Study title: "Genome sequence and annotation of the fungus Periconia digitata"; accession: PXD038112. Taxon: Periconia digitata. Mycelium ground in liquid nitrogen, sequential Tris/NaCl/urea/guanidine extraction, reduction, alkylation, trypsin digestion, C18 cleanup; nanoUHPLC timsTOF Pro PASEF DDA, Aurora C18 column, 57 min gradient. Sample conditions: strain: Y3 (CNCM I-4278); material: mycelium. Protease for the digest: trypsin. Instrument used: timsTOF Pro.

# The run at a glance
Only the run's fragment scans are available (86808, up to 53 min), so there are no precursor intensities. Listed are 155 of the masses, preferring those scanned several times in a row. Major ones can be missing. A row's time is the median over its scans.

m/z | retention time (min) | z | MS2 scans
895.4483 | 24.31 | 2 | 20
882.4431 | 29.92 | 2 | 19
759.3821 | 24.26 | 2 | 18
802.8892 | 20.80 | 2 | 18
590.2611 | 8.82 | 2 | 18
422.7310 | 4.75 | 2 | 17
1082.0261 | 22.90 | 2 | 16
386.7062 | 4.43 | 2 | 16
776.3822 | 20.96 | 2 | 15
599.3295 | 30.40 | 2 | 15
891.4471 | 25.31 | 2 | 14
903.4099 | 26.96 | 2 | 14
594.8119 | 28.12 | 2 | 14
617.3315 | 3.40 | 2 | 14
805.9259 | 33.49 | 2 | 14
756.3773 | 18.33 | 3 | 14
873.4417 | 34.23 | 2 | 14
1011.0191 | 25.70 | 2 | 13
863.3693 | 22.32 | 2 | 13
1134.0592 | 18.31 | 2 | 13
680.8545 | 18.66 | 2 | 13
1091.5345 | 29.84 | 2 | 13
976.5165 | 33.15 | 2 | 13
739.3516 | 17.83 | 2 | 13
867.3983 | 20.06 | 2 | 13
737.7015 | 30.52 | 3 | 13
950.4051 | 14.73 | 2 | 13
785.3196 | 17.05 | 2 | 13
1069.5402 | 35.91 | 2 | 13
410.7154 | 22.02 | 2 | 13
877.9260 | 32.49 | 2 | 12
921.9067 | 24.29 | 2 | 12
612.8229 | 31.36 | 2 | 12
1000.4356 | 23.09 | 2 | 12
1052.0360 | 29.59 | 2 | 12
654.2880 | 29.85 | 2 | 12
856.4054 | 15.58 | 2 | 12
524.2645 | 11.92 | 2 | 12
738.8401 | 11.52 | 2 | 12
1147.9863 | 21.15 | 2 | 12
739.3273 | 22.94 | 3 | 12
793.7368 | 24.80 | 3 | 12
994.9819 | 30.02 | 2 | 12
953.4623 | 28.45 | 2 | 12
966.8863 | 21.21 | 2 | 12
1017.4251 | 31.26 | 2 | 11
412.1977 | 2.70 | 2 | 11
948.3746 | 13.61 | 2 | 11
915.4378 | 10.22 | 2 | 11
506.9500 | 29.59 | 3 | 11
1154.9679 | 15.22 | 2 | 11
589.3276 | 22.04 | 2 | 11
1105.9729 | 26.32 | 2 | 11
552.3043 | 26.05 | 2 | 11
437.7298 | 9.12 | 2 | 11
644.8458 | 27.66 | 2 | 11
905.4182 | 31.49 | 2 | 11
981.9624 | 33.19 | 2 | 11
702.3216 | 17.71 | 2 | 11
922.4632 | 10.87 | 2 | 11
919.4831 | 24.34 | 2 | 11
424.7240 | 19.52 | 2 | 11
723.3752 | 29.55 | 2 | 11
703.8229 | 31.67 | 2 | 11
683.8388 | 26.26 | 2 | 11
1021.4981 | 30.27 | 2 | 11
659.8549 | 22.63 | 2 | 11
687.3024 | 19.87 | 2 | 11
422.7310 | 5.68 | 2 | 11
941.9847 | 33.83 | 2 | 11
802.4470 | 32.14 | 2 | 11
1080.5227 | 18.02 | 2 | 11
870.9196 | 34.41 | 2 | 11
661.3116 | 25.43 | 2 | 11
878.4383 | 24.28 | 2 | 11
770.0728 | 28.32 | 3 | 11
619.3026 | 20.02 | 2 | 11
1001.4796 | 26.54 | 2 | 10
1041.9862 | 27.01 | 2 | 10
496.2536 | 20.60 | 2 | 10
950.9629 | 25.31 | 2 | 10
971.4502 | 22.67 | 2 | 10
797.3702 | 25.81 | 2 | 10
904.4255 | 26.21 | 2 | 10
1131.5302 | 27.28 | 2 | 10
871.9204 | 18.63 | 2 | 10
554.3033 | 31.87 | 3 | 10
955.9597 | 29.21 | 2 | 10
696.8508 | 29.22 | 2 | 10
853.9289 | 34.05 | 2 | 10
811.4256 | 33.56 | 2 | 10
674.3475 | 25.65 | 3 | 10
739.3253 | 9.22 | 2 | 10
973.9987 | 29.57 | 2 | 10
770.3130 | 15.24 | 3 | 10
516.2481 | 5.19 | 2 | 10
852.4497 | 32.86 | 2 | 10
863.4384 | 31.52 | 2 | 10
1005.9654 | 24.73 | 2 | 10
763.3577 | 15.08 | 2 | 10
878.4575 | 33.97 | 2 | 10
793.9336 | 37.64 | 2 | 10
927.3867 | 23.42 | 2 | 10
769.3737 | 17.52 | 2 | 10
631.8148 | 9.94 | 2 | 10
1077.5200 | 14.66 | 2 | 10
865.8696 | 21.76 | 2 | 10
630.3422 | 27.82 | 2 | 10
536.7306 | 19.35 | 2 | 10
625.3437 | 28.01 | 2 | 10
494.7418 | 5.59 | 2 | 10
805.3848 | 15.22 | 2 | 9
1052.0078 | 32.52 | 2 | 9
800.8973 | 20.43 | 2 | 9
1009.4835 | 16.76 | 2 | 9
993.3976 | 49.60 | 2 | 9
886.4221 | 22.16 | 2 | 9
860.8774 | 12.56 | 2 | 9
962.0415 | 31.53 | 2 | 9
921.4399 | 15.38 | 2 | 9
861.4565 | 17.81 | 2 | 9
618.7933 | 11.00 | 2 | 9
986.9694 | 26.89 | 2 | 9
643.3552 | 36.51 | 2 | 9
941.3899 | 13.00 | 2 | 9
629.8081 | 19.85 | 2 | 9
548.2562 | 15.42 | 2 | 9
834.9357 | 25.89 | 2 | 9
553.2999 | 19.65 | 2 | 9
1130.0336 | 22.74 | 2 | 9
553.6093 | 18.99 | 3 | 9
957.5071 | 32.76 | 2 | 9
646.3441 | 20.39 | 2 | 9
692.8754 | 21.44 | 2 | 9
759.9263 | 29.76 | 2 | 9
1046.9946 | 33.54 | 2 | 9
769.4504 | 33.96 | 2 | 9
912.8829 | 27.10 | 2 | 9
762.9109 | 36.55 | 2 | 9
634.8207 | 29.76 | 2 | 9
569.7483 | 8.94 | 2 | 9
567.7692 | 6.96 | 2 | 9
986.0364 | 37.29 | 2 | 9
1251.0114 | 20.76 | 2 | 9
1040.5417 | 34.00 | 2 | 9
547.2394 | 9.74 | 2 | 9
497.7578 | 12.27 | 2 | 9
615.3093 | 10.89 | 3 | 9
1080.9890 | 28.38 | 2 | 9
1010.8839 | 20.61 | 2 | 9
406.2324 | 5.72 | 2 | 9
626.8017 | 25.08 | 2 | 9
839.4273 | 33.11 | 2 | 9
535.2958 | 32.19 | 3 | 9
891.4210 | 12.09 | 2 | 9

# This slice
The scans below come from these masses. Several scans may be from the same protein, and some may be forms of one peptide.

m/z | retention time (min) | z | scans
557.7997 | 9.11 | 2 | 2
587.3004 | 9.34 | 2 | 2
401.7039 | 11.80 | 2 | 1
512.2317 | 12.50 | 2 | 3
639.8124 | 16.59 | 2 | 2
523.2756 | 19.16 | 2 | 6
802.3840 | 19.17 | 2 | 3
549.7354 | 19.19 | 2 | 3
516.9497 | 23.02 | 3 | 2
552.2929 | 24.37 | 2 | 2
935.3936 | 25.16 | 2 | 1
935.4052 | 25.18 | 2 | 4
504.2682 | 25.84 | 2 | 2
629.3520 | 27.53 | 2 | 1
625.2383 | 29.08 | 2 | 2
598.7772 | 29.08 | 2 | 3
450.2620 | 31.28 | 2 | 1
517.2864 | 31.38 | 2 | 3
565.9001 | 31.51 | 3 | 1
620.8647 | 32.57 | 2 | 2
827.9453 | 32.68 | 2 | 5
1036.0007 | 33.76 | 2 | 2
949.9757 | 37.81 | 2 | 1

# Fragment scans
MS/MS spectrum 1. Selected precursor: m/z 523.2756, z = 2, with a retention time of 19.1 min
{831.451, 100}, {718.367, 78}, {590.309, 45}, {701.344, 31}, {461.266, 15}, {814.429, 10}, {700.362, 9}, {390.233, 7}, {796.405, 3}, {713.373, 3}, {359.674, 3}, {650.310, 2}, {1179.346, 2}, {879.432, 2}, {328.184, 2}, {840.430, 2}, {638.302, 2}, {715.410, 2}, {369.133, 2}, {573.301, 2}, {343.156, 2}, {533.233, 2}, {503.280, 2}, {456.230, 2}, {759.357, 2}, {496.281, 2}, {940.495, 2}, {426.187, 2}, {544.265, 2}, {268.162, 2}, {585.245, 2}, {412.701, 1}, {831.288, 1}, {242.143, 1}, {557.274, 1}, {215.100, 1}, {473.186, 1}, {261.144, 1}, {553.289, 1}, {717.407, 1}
Best match: DVLQEAGSVK (confidence 99%)
Protein: Small ribosomal subunit protein uS7 domain-containing protein (PDIGIT_LOCUS9703, A0A9W4UJR7)
Peak assignments: y4 = 390.23; y5 = 461.27; y6 = 590.31; y7 = 718.37; y8 = 831.45; b2 = 215.10; b3 = 328.18; y7-H2O = 700.36; y7-NH3 = 701.34; y8-NH3 = 814.43

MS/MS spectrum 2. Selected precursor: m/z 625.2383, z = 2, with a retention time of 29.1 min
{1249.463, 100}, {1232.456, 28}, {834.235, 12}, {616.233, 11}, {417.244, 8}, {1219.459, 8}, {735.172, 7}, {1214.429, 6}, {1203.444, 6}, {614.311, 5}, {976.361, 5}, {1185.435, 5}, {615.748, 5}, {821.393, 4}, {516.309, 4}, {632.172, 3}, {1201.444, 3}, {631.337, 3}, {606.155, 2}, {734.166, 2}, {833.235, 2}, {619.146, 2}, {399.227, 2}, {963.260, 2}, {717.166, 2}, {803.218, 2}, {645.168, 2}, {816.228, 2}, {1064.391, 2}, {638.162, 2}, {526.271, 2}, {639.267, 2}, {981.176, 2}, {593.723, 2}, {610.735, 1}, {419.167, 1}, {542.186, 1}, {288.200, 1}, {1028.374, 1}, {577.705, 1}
Best match: WSYEDVEIR and an iron(III) ion in place of three protons (+52.911 Da), position not fixed by the fragments (confidence 90%)
Protein: Small ribosomal subunit protein uS7 domain-containing protein (PDIGIT_LOCUS9703, A0A9W4UJR7)
Peak assignments: y2 = 288.20; y3 = 417.24; y4 = 516.31; y5 = 631.34; y7 = 976.36; b4 = 619.15; b5 = 734.17; b6 = 833.24; y5-NH3 = 614.31; b3-H2O = 419.17; precursor-H2O++ = 616.23; precursor = 1249.46

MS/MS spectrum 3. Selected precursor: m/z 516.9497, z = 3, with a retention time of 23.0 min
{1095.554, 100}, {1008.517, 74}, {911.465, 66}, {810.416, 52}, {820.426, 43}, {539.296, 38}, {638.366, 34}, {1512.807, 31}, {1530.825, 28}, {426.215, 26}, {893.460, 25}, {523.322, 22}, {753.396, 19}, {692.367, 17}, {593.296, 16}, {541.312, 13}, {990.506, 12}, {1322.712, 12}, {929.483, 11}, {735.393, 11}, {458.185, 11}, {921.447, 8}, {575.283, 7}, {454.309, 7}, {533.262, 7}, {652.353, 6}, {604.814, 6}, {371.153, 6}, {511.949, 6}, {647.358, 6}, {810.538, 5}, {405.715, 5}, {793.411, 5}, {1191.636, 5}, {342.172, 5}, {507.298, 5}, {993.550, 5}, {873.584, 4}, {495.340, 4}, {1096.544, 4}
Best match: none found

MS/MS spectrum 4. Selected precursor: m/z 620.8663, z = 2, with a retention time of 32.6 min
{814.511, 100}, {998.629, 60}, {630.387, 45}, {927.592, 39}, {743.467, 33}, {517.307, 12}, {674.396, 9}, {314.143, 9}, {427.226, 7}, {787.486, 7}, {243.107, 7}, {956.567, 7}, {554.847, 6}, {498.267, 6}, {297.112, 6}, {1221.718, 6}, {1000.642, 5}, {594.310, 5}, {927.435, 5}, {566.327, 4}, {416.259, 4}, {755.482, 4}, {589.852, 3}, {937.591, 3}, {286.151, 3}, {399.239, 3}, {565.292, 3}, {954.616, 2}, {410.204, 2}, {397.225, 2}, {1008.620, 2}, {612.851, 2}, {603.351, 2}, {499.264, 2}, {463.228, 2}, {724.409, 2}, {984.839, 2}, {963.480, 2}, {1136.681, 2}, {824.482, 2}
Best match: NQAIALLTIGAR (confidence 99%)
Protein: Small ribosomal subunit protein uS7 domain-containing protein (PDIGIT_LOCUS9703, A0A9W4UJR7)
Peak assignments: y4 = 416.26; y5 = 517.31; y6 = 630.39; y7 = 743.47; y8 = 814.51; y9 = 927.59; y10 = 998.63; b2 = 243.11; b3 = 314.14; b4 = 427.23; b5 = 498.27; y11-H2O++ = 554.85; b3-NH3 = 297.11; b4-NH3 = 410.20; a3 = 286.15

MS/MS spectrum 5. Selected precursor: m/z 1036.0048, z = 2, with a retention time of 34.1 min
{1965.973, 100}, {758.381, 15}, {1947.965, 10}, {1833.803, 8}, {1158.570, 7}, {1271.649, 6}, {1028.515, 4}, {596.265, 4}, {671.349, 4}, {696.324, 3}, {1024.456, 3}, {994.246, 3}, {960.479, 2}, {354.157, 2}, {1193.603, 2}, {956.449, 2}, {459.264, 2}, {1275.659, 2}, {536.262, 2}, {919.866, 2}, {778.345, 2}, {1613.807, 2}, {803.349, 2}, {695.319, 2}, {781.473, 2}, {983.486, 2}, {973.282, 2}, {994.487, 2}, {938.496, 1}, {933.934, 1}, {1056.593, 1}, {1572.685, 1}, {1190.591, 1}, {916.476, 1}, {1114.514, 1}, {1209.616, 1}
Best match: unidentified

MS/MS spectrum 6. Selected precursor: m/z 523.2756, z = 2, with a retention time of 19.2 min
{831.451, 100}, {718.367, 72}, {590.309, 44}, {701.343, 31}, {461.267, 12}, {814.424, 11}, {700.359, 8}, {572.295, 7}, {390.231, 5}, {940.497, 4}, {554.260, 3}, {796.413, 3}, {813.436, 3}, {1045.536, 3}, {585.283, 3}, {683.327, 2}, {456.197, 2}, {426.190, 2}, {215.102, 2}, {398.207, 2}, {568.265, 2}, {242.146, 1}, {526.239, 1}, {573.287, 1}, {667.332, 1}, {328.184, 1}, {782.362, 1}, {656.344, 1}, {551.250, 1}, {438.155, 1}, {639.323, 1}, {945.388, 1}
Same precursor as scan 1 and at about the same time. Shared peaks include that scan's b2, b3, y4, y5, y6, y7 and y8.
Best match: DVLQEAGSVK (confidence 99%)
Protein: Small ribosomal subunit protein uS7 domain-containing protein (PDIGIT_LOCUS9703, A0A9W4UJR7)
Peak assignments: y4 = 390.23; y5 = 461.27; y6 = 590.31; y7 = 718.37; y8 = 831.45; b2 = 215.10; b3 = 328.18; b5 = 585.28; y6-H2O = 572.30; y6-NH3 = 573.29; y7-H2O = 700.36; y7-NH3 = 701.34; y8-H2O = 813.44; y8-NH3 = 814.42; b8-H2O = 782.36; internal-LQ = 242.15

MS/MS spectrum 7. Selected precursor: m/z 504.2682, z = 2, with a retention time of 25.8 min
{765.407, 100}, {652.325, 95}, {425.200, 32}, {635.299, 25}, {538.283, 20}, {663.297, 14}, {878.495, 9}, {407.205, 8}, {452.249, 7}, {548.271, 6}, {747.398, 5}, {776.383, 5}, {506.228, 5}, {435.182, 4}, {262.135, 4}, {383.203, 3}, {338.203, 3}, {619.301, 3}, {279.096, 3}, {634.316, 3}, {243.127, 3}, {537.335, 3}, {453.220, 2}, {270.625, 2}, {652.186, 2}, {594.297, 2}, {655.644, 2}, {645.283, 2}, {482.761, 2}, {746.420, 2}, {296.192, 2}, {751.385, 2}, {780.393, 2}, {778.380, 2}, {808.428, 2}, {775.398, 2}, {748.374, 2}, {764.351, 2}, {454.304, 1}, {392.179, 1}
Best match: ELINIYDK (confidence 99%)
Protein: Mitochondrial import receptor subunit TOM20 (PDIGIT_LOCUS1924, A0A9W4U3U0)
Peak assignments: y2 = 262.14; y3 = 425.20; y4 = 538.28; y5 = 652.33; y6 = 765.41; y6++ = 383.20; y7 = 878.50; y5-H2O = 634.32; y5-NH3 = 635.30; y6-H2O = 747.40; y6-NH3 = 748.37; b3-H2O = 338.20; b4-H2O = 452.25; internal-YD = 279.10; internal-IYD = 392.18

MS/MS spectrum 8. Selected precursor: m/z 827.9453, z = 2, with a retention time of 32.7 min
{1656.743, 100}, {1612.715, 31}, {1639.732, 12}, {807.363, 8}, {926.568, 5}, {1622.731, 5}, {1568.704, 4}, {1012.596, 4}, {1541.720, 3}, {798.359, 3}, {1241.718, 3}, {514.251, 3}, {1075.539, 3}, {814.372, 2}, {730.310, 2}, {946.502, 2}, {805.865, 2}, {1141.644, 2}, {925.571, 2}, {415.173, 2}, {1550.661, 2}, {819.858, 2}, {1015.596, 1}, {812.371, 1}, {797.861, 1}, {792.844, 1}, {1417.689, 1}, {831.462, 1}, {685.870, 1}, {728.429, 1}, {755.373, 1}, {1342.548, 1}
Best match: GEVEVESPTGISILPK (confidence 60%)
Protein: Small ribosomal subunit protein uS7 domain-containing protein (PDIGIT_LOCUS9703, A0A9W4UJR7), if the peptide is right
Peak assignments: y9 = 925.57; y10 = 1012.60; y11 = 1141.64; b5 = 514.25

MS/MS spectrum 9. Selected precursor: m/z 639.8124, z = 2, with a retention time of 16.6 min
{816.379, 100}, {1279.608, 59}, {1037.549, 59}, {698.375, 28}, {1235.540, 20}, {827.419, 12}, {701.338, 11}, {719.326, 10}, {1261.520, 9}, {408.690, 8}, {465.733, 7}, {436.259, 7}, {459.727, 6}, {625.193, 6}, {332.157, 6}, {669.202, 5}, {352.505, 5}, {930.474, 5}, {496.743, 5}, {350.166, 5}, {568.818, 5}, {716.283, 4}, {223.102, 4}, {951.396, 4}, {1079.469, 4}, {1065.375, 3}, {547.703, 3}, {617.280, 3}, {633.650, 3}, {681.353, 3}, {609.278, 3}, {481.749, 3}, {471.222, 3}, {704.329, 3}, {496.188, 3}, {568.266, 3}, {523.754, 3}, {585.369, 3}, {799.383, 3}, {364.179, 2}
Best match: VSYLPSGAGGEGGK (confidence 30%)
Protein: Prohibitin (PDIGIT_LOCUS14069, A0A9W4UQ39), if the peptide is right
Peak assignments: y9 = 719.33; y10 = 816.38; y10++ = 408.69; b3 = 350.17; b3-H2O = 332.16

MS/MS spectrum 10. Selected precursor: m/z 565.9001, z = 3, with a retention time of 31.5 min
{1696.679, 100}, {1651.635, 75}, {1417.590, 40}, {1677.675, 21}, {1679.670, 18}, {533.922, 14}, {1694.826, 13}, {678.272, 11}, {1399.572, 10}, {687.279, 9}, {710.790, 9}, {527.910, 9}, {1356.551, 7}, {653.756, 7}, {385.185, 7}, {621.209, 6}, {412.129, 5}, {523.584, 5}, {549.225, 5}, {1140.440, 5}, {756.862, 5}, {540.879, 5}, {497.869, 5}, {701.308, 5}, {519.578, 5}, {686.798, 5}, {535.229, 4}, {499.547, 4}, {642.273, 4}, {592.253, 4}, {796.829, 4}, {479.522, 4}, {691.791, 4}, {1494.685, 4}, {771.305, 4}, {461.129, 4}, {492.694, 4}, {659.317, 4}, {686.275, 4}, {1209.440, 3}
Best match: not identified

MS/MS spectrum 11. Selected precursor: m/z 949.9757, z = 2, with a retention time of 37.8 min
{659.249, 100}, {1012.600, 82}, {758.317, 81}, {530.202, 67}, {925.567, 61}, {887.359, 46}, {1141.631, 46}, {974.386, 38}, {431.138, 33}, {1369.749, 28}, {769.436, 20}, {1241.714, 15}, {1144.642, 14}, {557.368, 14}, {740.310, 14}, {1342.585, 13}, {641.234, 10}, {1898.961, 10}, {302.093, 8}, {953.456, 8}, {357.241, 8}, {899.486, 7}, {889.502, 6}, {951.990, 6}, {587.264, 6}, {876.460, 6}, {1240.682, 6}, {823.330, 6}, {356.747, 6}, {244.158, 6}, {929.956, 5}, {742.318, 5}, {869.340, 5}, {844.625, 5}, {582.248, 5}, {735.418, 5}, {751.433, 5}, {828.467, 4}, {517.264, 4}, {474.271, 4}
Best match: (ac)-SDGEVEVESPTGISILPK (confidence 90%)
Protein: Small ribosomal subunit protein uS7 domain-containing protein (PDIGIT_LOCUS9703, A0A9W4UJR7)
Peak assignments: y3 = 357.24; y5 = 557.37; y9 = 925.57; y10 = 1012.60; y11 = 1141.63; y13 = 1369.75; b3 = 302.09; b4 = 431.14; b5 = 530.20; b6 = 659.25; b7 = 758.32; b8 = 887.36; b9 = 974.39; b13 = 1342.59; y17-H2O++ = 876.46; b6-H2O = 641.23; b7-H2O = 740.31; b8-H2O = 869.34

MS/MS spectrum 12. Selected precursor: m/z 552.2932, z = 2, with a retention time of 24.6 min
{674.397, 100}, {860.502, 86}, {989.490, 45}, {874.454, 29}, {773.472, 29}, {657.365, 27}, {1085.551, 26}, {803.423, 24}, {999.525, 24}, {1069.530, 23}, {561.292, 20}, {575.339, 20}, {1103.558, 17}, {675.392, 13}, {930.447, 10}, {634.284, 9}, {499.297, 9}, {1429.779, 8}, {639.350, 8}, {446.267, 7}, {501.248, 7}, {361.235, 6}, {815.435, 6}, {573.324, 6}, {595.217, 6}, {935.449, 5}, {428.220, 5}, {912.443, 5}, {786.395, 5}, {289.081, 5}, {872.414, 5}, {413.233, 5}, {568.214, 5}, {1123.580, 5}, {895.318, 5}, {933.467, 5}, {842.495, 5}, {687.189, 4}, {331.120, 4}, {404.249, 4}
Best match: NESVVDVITK (confidence 85%)
Protein: Conserved oligomeric Golgi complex subunit 1 (PDIGIT_LOCUS6702, A0A9W4UDE0)
Peak assignments: y3 = 361.24; y5 = 575.34; y6 = 674.40; y7 = 773.47; y8 = 860.50; b3 = 331.12; y6-NH3 = 657.37; y8-H2O = 842.50; internal-VVDV = 413.23

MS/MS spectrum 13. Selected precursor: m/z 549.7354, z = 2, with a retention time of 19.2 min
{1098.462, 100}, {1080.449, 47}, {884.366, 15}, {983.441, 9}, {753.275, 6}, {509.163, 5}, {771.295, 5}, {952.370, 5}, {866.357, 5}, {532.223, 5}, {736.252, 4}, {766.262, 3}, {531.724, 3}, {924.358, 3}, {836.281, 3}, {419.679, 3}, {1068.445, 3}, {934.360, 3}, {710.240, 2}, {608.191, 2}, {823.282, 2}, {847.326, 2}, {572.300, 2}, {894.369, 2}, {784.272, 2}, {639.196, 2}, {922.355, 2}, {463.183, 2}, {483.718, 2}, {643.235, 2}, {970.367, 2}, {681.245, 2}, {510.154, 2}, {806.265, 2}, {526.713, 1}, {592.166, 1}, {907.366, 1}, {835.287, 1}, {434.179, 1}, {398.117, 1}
Relative to scan 1, the neutral mass is about 52.92 Da heavier. Shifted by that mass: that scan's y6 to 643.24, y7 to 771.30, y8 to 884.37.
Best match: DVLQEAGSVK plus an iron(III) ion in place of three protons (+52.911 Da), site not determined (confidence 90%)
Protein: Small ribosomal subunit protein uS7 domain-containing protein (PDIGIT_LOCUS9703, A0A9W4UJR7)
Peak assignments: y6 = 643.24; y7 = 771.30; y8 = 884.37; y9 = 983.44; b7 = 766.26; b9 = 952.37; y7-H2O = 753.28; y8-H2O = 866.36; y8-NH3++ = 434.18; y9-NH3++ = 483.72; b8-H2O = 835.29; b8-NH3 = 836.28; b9-H2O = 934.36

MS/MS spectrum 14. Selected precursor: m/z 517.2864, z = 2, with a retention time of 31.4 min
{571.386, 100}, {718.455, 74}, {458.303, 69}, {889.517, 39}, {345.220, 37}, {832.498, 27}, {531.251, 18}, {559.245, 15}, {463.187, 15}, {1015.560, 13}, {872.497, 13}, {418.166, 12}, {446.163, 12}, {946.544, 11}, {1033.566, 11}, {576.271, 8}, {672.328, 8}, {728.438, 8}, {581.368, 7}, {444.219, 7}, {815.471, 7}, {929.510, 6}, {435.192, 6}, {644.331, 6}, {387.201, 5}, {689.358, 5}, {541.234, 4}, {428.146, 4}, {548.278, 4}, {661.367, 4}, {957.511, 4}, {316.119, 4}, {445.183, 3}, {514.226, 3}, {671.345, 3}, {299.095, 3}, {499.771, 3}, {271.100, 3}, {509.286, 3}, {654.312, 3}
Best match: SGGNFLLGLR (confidence 99%)
Protein: Prohibitin (PDIGIT_LOCUS14069, A0A9W4UQ39)
Peak assignments: y3 = 345.22; y4 = 458.30; y5 = 571.39; y6 = 718.46; y7 = 832.50; y8 = 889.52; y9 = 946.54; b4 = 316.12; b5 = 463.19; b6 = 576.27; b7 = 689.36; y7-NH3 = 815.47; y8-NH3 = 872.50; y9-NH3 = 929.51; b4-NH3 = 299.10; b5-H2O = 445.18; b5-NH3 = 446.16; b6-NH3 = 559.25; b7-H2O = 671.35; b7-NH3 = 672.33; a5 = 435.19; a6 = 548.28; precursor = 1033.57

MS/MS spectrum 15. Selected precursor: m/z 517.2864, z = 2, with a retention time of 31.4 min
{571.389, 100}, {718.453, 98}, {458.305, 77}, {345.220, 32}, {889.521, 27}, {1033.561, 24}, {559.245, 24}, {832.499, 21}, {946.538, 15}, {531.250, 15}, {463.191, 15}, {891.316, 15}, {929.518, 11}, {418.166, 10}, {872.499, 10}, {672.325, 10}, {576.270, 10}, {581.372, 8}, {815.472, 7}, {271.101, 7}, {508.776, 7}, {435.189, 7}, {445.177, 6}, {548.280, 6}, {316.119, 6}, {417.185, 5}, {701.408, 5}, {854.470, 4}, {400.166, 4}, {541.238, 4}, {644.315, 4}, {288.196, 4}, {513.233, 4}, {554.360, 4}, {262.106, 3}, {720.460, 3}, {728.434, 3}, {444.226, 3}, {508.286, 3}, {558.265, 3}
The same precursor as scan 14 and at about the same time. The peaks in common include that scan's b6, y3, y4, y5, y6, y7, y8 and y9.
Best match: SGGNFLLGLR (confidence 99%)
Protein: Prohibitin (PDIGIT_LOCUS14069, A0A9W4UQ39)
Peak assignments: y2 = 288.20; y3 = 345.22; y4 = 458.31; y5 = 571.39; y6 = 718.45; y7 = 832.50; y8 = 889.52; y9 = 946.54; b4 = 316.12; b5 = 463.19; b6 = 576.27; y5-NH3 = 554.36; y7-NH3 = 815.47; y8-NH3 = 872.50; y9-NH3 = 929.52; b5-H2O = 445.18; b6-H2O = 558.27; b6-NH3 = 559.25; b7-NH3 = 672.33; a6 = 548.28; precursor-H2O++ = 508.29; precursor-NH3++ = 508.78

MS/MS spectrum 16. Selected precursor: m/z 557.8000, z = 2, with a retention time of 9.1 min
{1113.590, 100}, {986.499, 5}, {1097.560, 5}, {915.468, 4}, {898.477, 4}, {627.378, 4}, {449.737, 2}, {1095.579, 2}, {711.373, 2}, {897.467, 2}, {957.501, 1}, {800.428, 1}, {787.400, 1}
Best match: KAQC(cam)PIIER (confidence 90%)
Protein: Small ribosomal subunit protein uS7 domain-containing protein (PDIGIT_LOCUS9703, A0A9W4UJR7)
Peak assignments: y5 = 627.38; y6 = 787.40; y7 = 915.47; y8 = 986.50; y7-H2O = 897.47

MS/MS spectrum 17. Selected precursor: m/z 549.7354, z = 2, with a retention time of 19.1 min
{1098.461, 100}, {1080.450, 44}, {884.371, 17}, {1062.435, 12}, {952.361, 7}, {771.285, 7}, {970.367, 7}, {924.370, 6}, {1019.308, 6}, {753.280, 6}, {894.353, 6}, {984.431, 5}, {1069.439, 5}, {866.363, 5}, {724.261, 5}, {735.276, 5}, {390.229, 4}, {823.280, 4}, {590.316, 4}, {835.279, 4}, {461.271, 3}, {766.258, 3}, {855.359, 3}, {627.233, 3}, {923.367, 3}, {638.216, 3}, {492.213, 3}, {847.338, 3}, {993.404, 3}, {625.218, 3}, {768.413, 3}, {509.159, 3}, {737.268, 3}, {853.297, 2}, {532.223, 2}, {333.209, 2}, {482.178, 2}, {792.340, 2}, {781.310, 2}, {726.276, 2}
The same neutral mass and time as scan 13, whose b7, b9, y7 and y8 are here too. So this is probably the same peptide, although on its own this scan gives no match.
Best match: no reliable match

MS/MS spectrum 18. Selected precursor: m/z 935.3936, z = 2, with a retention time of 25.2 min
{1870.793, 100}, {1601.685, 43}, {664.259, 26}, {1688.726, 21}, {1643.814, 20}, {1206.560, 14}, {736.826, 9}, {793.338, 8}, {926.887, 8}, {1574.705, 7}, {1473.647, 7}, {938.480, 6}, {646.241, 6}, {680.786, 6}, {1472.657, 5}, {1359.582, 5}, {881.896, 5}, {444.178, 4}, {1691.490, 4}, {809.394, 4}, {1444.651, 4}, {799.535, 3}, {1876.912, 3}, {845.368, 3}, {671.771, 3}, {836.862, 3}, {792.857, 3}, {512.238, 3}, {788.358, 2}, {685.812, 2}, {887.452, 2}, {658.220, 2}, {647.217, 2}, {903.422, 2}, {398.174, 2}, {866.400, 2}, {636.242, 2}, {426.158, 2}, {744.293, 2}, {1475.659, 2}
Best match: ANEEGYPKDPEEIESY (confidence 80%)
Protein: Mitochondrial import receptor subunit TOM20 (PDIGIT_LOCUS1924, A0A9W4U3U0), if the peptide is right
Peak assignments: y10 = 1206.56; b4 = 444.18; b6 = 664.26; b12 = 1359.58; b13 = 1472.66; b13++ = 736.83; b14 = 1601.69; b15 = 1688.73; b4-H2O = 426.16; b6-H2O = 646.24; b7-NH3 = 744.29; b12-NH3++ = 671.77; precursor-NH3++ = 926.89

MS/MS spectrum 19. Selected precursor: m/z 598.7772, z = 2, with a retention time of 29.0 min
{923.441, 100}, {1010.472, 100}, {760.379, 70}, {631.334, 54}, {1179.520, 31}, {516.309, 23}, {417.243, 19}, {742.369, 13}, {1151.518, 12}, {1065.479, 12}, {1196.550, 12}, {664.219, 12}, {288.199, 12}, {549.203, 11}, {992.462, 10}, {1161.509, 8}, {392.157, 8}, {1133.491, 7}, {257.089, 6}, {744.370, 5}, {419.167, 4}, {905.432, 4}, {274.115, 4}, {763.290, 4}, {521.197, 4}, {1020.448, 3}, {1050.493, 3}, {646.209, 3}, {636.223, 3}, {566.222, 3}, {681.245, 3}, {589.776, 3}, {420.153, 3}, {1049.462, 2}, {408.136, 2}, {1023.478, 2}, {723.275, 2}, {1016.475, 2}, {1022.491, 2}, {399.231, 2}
Against scan 2, the neutral mass is about 52.92 Da lighter. Recurring here: scan 2's y2, y3, y4 and y5. Shifted by that mass: that scan's b4 to 566.22, b5 to 681.25, y7 to 923.44.
Best match: WSYEDVEIR (confidence 99%)
Protein: Small ribosomal subunit protein uS7 domain-containing protein (PDIGIT_LOCUS9703, A0A9W4UJR7)
Peak assignments: y2 = 288.20; y3 = 417.24; y4 = 516.31; y5 = 631.33; y6 = 760.38; y7 = 923.44; y8 = 1010.47; b2 = 274.12; b4 = 566.22; b5 = 681.25; y3-H2O = 399.23; y6-H2O = 742.37; y7-H2O = 905.43; y8-H2O = 992.46; b3-H2O = 419.17; precursor-H2O++ = 589.78; precursor = 1196.55; internal-YED = 408.14

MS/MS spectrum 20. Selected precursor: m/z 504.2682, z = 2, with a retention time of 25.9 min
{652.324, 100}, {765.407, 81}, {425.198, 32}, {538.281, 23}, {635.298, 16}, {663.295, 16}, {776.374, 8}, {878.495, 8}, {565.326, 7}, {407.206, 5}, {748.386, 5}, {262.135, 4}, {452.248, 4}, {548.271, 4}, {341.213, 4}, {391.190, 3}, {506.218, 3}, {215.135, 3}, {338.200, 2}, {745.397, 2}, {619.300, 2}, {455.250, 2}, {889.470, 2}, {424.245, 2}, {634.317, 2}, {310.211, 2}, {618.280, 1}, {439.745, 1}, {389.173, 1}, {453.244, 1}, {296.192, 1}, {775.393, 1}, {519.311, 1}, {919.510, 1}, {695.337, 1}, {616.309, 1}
The same precursor as scan 7 and at about the same time. Recurring here: scan 7's y2, y3, y4, y5, y6 and y7.
Best match: ELINIYDK (confidence 99%)
Protein: Mitochondrial import receptor subunit TOM20 (PDIGIT_LOCUS1924, A0A9W4U3U0)
Peak assignments: y2 = 262.14; y3 = 425.20; y4 = 538.28; y5 = 652.32; y6 = 765.41; y7 = 878.50; y7++ = 439.75; y5-H2O = 634.32; y5-NH3 = 635.30; y6-NH3 = 748.39; b3-H2O = 338.20; b4-H2O = 452.25; b5-H2O = 565.33; a2 = 215.14; internal-LIN = 341.21; internal-NIY = 391.19; internal-NIYD = 506.22

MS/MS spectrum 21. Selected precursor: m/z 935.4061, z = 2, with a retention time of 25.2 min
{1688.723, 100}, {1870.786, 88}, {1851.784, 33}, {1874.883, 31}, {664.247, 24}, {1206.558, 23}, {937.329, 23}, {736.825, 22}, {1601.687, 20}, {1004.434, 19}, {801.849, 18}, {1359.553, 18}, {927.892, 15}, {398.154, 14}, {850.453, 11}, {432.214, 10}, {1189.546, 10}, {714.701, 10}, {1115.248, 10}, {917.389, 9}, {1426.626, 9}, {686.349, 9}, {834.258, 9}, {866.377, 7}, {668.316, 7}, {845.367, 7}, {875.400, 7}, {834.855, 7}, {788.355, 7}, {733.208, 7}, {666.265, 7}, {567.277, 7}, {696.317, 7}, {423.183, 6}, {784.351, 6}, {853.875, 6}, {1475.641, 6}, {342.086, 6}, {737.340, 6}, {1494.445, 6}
Best match: ANEEGYPKDPEEIESY (confidence 85%)
Protein: Mitochondrial import receptor subunit TOM20 (PDIGIT_LOCUS1924, A0A9W4U3U0)
Peak assignments: y3 = 398.15; y7 = 866.38; y10 = 1206.56; y12 = 1426.63; b6 = 664.25; b9 = 1004.43; b12 = 1359.55; b13++ = 736.83; b14 = 1601.69; b15 = 1688.72; y10-NH3 = 1189.55; internal-PKDPE = 567.28; internal-PKDPEE = 696.32

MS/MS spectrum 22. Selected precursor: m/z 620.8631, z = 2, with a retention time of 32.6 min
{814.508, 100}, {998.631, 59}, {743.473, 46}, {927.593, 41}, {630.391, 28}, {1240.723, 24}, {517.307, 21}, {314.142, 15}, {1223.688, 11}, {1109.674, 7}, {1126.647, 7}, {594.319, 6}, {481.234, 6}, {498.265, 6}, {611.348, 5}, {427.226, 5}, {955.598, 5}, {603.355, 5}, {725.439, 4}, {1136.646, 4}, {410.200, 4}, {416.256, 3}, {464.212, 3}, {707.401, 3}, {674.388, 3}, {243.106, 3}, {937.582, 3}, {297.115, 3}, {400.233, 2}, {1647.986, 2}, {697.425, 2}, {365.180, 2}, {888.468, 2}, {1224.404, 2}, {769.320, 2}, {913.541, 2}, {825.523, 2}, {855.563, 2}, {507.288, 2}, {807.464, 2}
The same precursor as scan 4 and at about the same time. Recurring here: that scan's b5, y4, y5, y6, y7, y8, y9 and y10.
Best match: NQAIALLTIGAR (confidence 99%)
Protein: Small ribosomal subunit protein uS7 domain-containing protein (PDIGIT_LOCUS9703, A0A9W4UJR7)
Peak assignments: y4 = 416.26; y5 = 517.31; y6 = 630.39; y7 = 743.47; y8 = 814.51; y9 = 927.59; y10 = 998.63; b2 = 243.11; b3 = 314.14; b4 = 427.23; b5 = 498.27; b6 = 611.35; y11-NH3 = 1109.67; b3-NH3 = 297.12; b4-NH3 = 410.20; b5-NH3 = 481.23; b6-NH3 = 594.32; b7-NH3 = 707.40; b8-H2O = 807.46; precursor = 1240.72

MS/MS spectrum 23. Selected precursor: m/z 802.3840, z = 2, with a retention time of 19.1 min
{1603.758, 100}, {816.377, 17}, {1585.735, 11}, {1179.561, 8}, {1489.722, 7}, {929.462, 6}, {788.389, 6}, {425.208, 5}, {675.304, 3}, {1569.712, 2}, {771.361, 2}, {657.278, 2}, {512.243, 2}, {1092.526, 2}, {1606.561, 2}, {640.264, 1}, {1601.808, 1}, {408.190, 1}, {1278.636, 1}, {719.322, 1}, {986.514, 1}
Best match: NPNVSYLPSGAGGEGGK (confidence 90%)
Protein: Prohibitin (PDIGIT_LOCUS14069, A0A9W4UQ39)
Peak assignments: y9 = 719.32; y10 = 816.38; y11 = 929.46; y12 = 1092.53; y13 = 1179.56; y14 = 1278.64; y16 = 1489.72; b4 = 425.21; b5 = 512.24; b6 = 675.30; b7 = 788.39; b4-NH3 = 408.19; b7-NH3 = 771.36; precursor = 1603.76

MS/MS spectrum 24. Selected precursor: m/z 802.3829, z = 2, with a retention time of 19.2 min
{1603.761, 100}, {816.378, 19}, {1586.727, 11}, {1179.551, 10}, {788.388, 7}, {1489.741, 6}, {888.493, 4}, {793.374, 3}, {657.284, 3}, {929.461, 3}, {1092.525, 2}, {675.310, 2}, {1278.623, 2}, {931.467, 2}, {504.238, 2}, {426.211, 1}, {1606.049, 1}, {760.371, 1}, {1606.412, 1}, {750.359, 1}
The same precursor as scan 23 and at about the same time. The peaks in common include scan 23's b6, b7, y10, y11, y12, y13 and y14.
Best match: NPNVSYLPSGAGGEGGK (confidence 90%)
Protein: Prohibitin (PDIGIT_LOCUS14069, A0A9W4UQ39)
Peak assignments: y6 = 504.24; y10 = 816.38; y11 = 929.46; y12 = 1092.53; y13 = 1179.55; y14 = 1278.62; b6 = 675.31; b7 = 788.39; precursor-H2O++ = 793.37; precursor = 1603.76

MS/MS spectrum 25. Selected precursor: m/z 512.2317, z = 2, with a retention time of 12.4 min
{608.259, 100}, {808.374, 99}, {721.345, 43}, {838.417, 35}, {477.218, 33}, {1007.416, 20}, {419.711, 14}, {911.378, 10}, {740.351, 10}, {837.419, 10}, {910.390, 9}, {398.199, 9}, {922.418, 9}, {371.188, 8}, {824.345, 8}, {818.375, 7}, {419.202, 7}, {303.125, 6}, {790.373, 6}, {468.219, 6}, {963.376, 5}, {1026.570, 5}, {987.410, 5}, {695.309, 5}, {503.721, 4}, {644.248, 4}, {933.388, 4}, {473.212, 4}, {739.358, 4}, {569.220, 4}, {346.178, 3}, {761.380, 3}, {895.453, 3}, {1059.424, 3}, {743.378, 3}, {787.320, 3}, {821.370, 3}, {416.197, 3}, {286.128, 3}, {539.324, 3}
Best match: TNSLMMNGR (confidence 99%)
Protein: Small ribosomal subunit protein uS7 domain-containing protein (PDIGIT_LOCUS9703, A0A9W4UJR7)
Peak assignments: y3 = 346.18; y4 = 477.22; y5 = 608.26; y6 = 721.35; y7 = 808.37; y8 = 922.42; b3 = 303.13; y7-H2O = 790.37; b4-H2O = 398.20; precursor-NH3++ = 503.72

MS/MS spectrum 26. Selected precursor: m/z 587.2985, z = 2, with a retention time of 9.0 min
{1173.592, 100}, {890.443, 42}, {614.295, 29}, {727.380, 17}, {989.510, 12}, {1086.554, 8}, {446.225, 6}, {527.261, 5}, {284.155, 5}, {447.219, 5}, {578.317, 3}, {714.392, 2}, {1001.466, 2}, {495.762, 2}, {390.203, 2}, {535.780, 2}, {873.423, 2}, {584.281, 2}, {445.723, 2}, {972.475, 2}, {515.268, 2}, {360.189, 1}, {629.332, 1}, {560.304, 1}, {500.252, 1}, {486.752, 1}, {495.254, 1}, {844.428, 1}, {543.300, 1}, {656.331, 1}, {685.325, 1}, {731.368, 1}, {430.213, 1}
Best match: SPVYISHSAGR (confidence 99%)
Protein: Small ribosomal subunit protein uS7 domain-containing protein (PDIGIT_LOCUS9703, A0A9W4UJR7)
Peak assignments: y4 = 390.20; y5 = 527.26; y6 = 614.30; y7 = 727.38; y8 = 890.44; y8++ = 445.72; y9 = 989.51; y9++ = 495.25; y10 = 1086.55; b3 = 284.16; b4 = 447.22; b5 = 560.30; b10++ = 500.25; y8-NH3 = 873.42; y9-NH3 = 972.48; y9-NH3++ = 486.75; b6-H2O = 629.33; precursor = 1173.59; internal-PVY = 360.19

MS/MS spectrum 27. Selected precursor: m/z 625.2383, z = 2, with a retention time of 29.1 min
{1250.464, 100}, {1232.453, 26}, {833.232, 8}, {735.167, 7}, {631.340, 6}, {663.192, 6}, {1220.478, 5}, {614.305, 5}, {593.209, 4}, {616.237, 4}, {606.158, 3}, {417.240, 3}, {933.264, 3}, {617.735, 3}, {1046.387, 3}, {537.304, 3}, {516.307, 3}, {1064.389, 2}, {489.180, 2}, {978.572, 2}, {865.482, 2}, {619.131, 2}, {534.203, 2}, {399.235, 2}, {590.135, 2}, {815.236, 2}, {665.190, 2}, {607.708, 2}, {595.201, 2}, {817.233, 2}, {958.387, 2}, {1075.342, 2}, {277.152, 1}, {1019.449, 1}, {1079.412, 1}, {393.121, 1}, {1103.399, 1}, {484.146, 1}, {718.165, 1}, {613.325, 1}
Same precursor as scan 2 and at about the same time. Recurring here: that scan's b4, b6, y3, y4 and y5.
Best match: WSYEDVEIR, carrying an iron(III) ion in place of three protons (+52.911 Da) at an undetermined site (confidence 90%)
Protein: Small ribosomal subunit protein uS7 domain-containing protein (PDIGIT_LOCUS9703, A0A9W4UJR7)
Peak assignments: y3 = 417.24; y4 = 516.31; y5 = 631.34; b4 = 619.13; b6 = 833.23; b8 = 1075.34; y3-H2O = 399.24; y5-H2O = 613.33; y5-NH3 = 614.31; precursor-H2O++ = 616.24

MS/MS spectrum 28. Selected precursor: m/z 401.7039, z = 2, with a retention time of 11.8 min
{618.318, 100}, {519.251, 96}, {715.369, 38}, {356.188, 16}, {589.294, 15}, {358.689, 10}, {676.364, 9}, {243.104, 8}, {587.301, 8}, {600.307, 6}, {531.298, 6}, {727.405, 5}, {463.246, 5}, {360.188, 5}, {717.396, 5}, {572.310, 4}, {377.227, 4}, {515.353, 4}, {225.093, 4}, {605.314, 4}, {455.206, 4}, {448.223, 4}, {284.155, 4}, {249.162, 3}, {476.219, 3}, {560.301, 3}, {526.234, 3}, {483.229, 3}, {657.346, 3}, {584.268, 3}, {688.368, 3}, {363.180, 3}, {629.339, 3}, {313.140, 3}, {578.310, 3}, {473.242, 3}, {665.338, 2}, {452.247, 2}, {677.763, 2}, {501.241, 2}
Against scan 26, the neutral mass is about 371.19 Da lighter. Recurring here: scan 26's b3 and b5. Moved by the same mass: that scan's y6 to 243.10 (y2 here), y7 to 356.19 (y3 here), y8 to 519.25 (y4 here), y9 to 618.32 (y5 here), y10 to 715.37 (y6 here).
Best match: SPVYISH (confidence 99%)
Protein: Small ribosomal subunit protein uS7 domain-containing protein (PDIGIT_LOCUS9703, A0A9W4UJR7)
Peak assignments: y2 = 243.10; y3 = 356.19; y4 = 519.25; y5 = 618.32; y6 = 715.37; b3 = 284.16; b5 = 560.30; y2-H2O = 225.09; y4-H2O = 501.24; y5-H2O = 600.31; internal-PVY = 360.19; internal-VYIS = 463.25

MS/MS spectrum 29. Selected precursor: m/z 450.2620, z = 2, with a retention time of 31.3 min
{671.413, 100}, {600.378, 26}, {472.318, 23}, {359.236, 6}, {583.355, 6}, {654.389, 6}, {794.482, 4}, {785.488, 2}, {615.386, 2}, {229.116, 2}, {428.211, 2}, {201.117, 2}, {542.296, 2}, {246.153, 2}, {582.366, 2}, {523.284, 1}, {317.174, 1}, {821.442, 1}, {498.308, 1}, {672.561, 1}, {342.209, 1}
Best match: DIAQLLAR (confidence 99%)
Protein: Prohibitin (PDIGIT_LOCUS14069, A0A9W4UQ39)
Peak assignments: y2 = 246.15; y3 = 359.24; y4 = 472.32; y5 = 600.38; y6 = 671.41; b2 = 229.12; b4 = 428.21; y3-NH3 = 342.21; y5-NH3 = 583.36; y6-NH3 = 654.39; b5-H2O = 523.28

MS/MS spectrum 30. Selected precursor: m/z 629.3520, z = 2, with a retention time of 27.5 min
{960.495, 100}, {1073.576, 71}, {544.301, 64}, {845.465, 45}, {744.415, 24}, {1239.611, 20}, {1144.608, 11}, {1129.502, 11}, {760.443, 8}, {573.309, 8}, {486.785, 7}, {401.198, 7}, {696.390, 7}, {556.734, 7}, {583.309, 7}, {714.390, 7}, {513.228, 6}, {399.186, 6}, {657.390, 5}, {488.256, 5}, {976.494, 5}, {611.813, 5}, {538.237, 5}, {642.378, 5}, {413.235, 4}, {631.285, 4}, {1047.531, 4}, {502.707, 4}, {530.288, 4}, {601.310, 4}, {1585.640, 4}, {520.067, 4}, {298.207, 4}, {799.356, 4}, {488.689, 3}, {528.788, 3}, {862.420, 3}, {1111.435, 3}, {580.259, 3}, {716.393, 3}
Best match: IAIDTSIPVGGSK (confidence 99%)
Protein: Mitochondrial import receptor subunit TOM20 (PDIGIT_LOCUS1924, A0A9W4U3U0)
Peak assignments: y6 = 544.30; y7 = 657.39; y8 = 744.42; y9 = 845.47; y10 = 960.50; y11 = 1073.58; y12 = 1144.61; b3 = 298.21; b4 = 413.24; b6 = 601.31; b7 = 714.39; y11-NH3++ = 528.79; b6-H2O = 583.31; b7-H2O = 696.39; internal-AIDT = 401.20

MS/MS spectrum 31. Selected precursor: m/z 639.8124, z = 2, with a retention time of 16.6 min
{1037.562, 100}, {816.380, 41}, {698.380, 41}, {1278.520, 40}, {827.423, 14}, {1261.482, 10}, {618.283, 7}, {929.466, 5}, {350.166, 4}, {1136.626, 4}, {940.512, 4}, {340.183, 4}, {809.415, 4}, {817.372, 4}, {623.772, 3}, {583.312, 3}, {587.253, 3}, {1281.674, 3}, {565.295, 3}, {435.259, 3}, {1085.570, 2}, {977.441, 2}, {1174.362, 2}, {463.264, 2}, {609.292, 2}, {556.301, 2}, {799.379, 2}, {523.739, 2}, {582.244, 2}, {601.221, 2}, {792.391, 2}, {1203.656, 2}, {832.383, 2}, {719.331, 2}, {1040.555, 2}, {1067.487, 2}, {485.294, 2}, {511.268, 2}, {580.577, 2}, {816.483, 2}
Compared with scan 24, this peptide measures about 325.14 Da lighter. Recurring here: that scan's y10 and y11. Moved by the same mass: scan 24's b6 to 350.17 (b3 here).
Best match: VSYLPSGAGGEGGK (confidence 60%)
Protein: Prohibitin (PDIGIT_LOCUS14069, A0A9W4UQ39), if the peptide is right
Peak assignments: y9 = 719.33; y10 = 816.38; y11 = 929.47; b3 = 350.17

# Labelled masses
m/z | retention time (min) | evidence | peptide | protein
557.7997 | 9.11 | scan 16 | KAQC(cam)PIIER | Small ribosomal subunit protein uS7 domain-containing protein (A0A9W4UJR7)
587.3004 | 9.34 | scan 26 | SPVYISHSAGR | Small ribosomal subunit protein uS7 domain-containing protein (A0A9W4UJR7)
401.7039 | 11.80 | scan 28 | SPVYISH | Small ribosomal subunit protein uS7 domain-containing protein (A0A9W4UJR7)
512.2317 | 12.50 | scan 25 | TNSLMMNGR | Small ribosomal subunit protein uS7 domain-containing protein (A0A9W4UJR7)
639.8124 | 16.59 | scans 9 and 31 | VSYLPSGAGGEGGK (uncertain) | Prohibitin (A0A9W4UQ39), if the peptide is right
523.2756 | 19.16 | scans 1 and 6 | DVLQEAGSVK | Small ribosomal subunit protein uS7 domain-containing protein (A0A9W4UJR7)
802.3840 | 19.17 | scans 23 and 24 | NPNVSYLPSGAGGEGGK | Prohibitin (A0A9W4UQ39)
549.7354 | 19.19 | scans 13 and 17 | DVLQEAGSVK, carrying an iron(III) ion in place of three protons (+52.911 Da) at an undetermined site | Small ribosomal subunit protein uS7 domain-containing protein (A0A9W4UJR7)
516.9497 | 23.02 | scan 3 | unassigned | -
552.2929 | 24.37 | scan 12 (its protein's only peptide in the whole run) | NESVVDVITK | Conserved oligomeric Golgi complex subunit 1 (A0A9W4UDE0) (rests on one peptide)
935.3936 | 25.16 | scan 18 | ANEEGYPKDPEEIESY (uncertain) | Mitochondrial import receptor subunit TOM20 (A0A9W4U3U0), if the peptide is right
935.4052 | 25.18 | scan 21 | ANEEGYPKDPEEIESY | Mitochondrial import receptor subunit TOM20 (A0A9W4U3U0)
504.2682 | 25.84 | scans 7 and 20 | ELINIYDK | Mitochondrial import receptor subunit TOM20 (A0A9W4U3U0)
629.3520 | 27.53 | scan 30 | IAIDTSIPVGGSK | Mitochondrial import receptor subunit TOM20 (A0A9W4U3U0)
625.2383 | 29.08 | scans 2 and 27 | WSYEDVEIR with an iron(III) ion in place of three protons (+52.911 Da); the site is not settled | Small ribosomal subunit protein uS7 domain-containing protein (A0A9W4UJR7)
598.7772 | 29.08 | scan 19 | WSYEDVEIR | Small ribosomal subunit protein uS7 domain-containing protein (A0A9W4UJR7)
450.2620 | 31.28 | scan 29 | DIAQLLAR | Prohibitin (A0A9W4UQ39)
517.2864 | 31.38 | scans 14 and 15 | SGGNFLLGLR | Prohibitin (A0A9W4UQ39)
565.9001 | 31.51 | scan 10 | unassigned | -
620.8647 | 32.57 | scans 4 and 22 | NQAIALLTIGAR | Small ribosomal subunit protein uS7 domain-containing protein (A0A9W4UJR7)
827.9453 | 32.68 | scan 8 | GEVEVESPTGISILPK (uncertain) | Small ribosomal subunit protein uS7 domain-containing protein (A0A9W4UJR7), if the peptide is right
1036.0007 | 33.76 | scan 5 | unassigned | -
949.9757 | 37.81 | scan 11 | (ac)-SDGEVEVESPTGISILPK | Small ribosomal subunit protein uS7 domain-containing protein (A0A9W4UJR7)

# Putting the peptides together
- Scans 1, 2, 4, 6, 11, 13, 16, 19, 22, 25, 26, 27 and 28: 8 peptides of Small ribosomal subunit protein uS7 domain-containing protein (PDIGIT_LOCUS9703, A0A9W4UJR7). These scans cover residues 2-29, 34-42, 54-64, 72-80, 82-90 and 157-168 of its 213 residues. Scan 8 may belong here too.
- Scans 7, 20, 21 and 30: 3 peptides of Mitochondrial import receptor subunit TOM20 (PDIGIT_LOCUS1924, A0A9W4U3U0). These scans cover residues 78-93, 130-137 and 151-163 of its 175 residues. Scan 18 may belong here too.
- Scans 14, 15, 23, 24 and 29: 3 peptides of Prohibitin (PDIGIT_LOCUS14069, A0A9W4UQ39). These scans cover residues 244-278 of its 279 residues. Scans 9 and 31 may belong here too.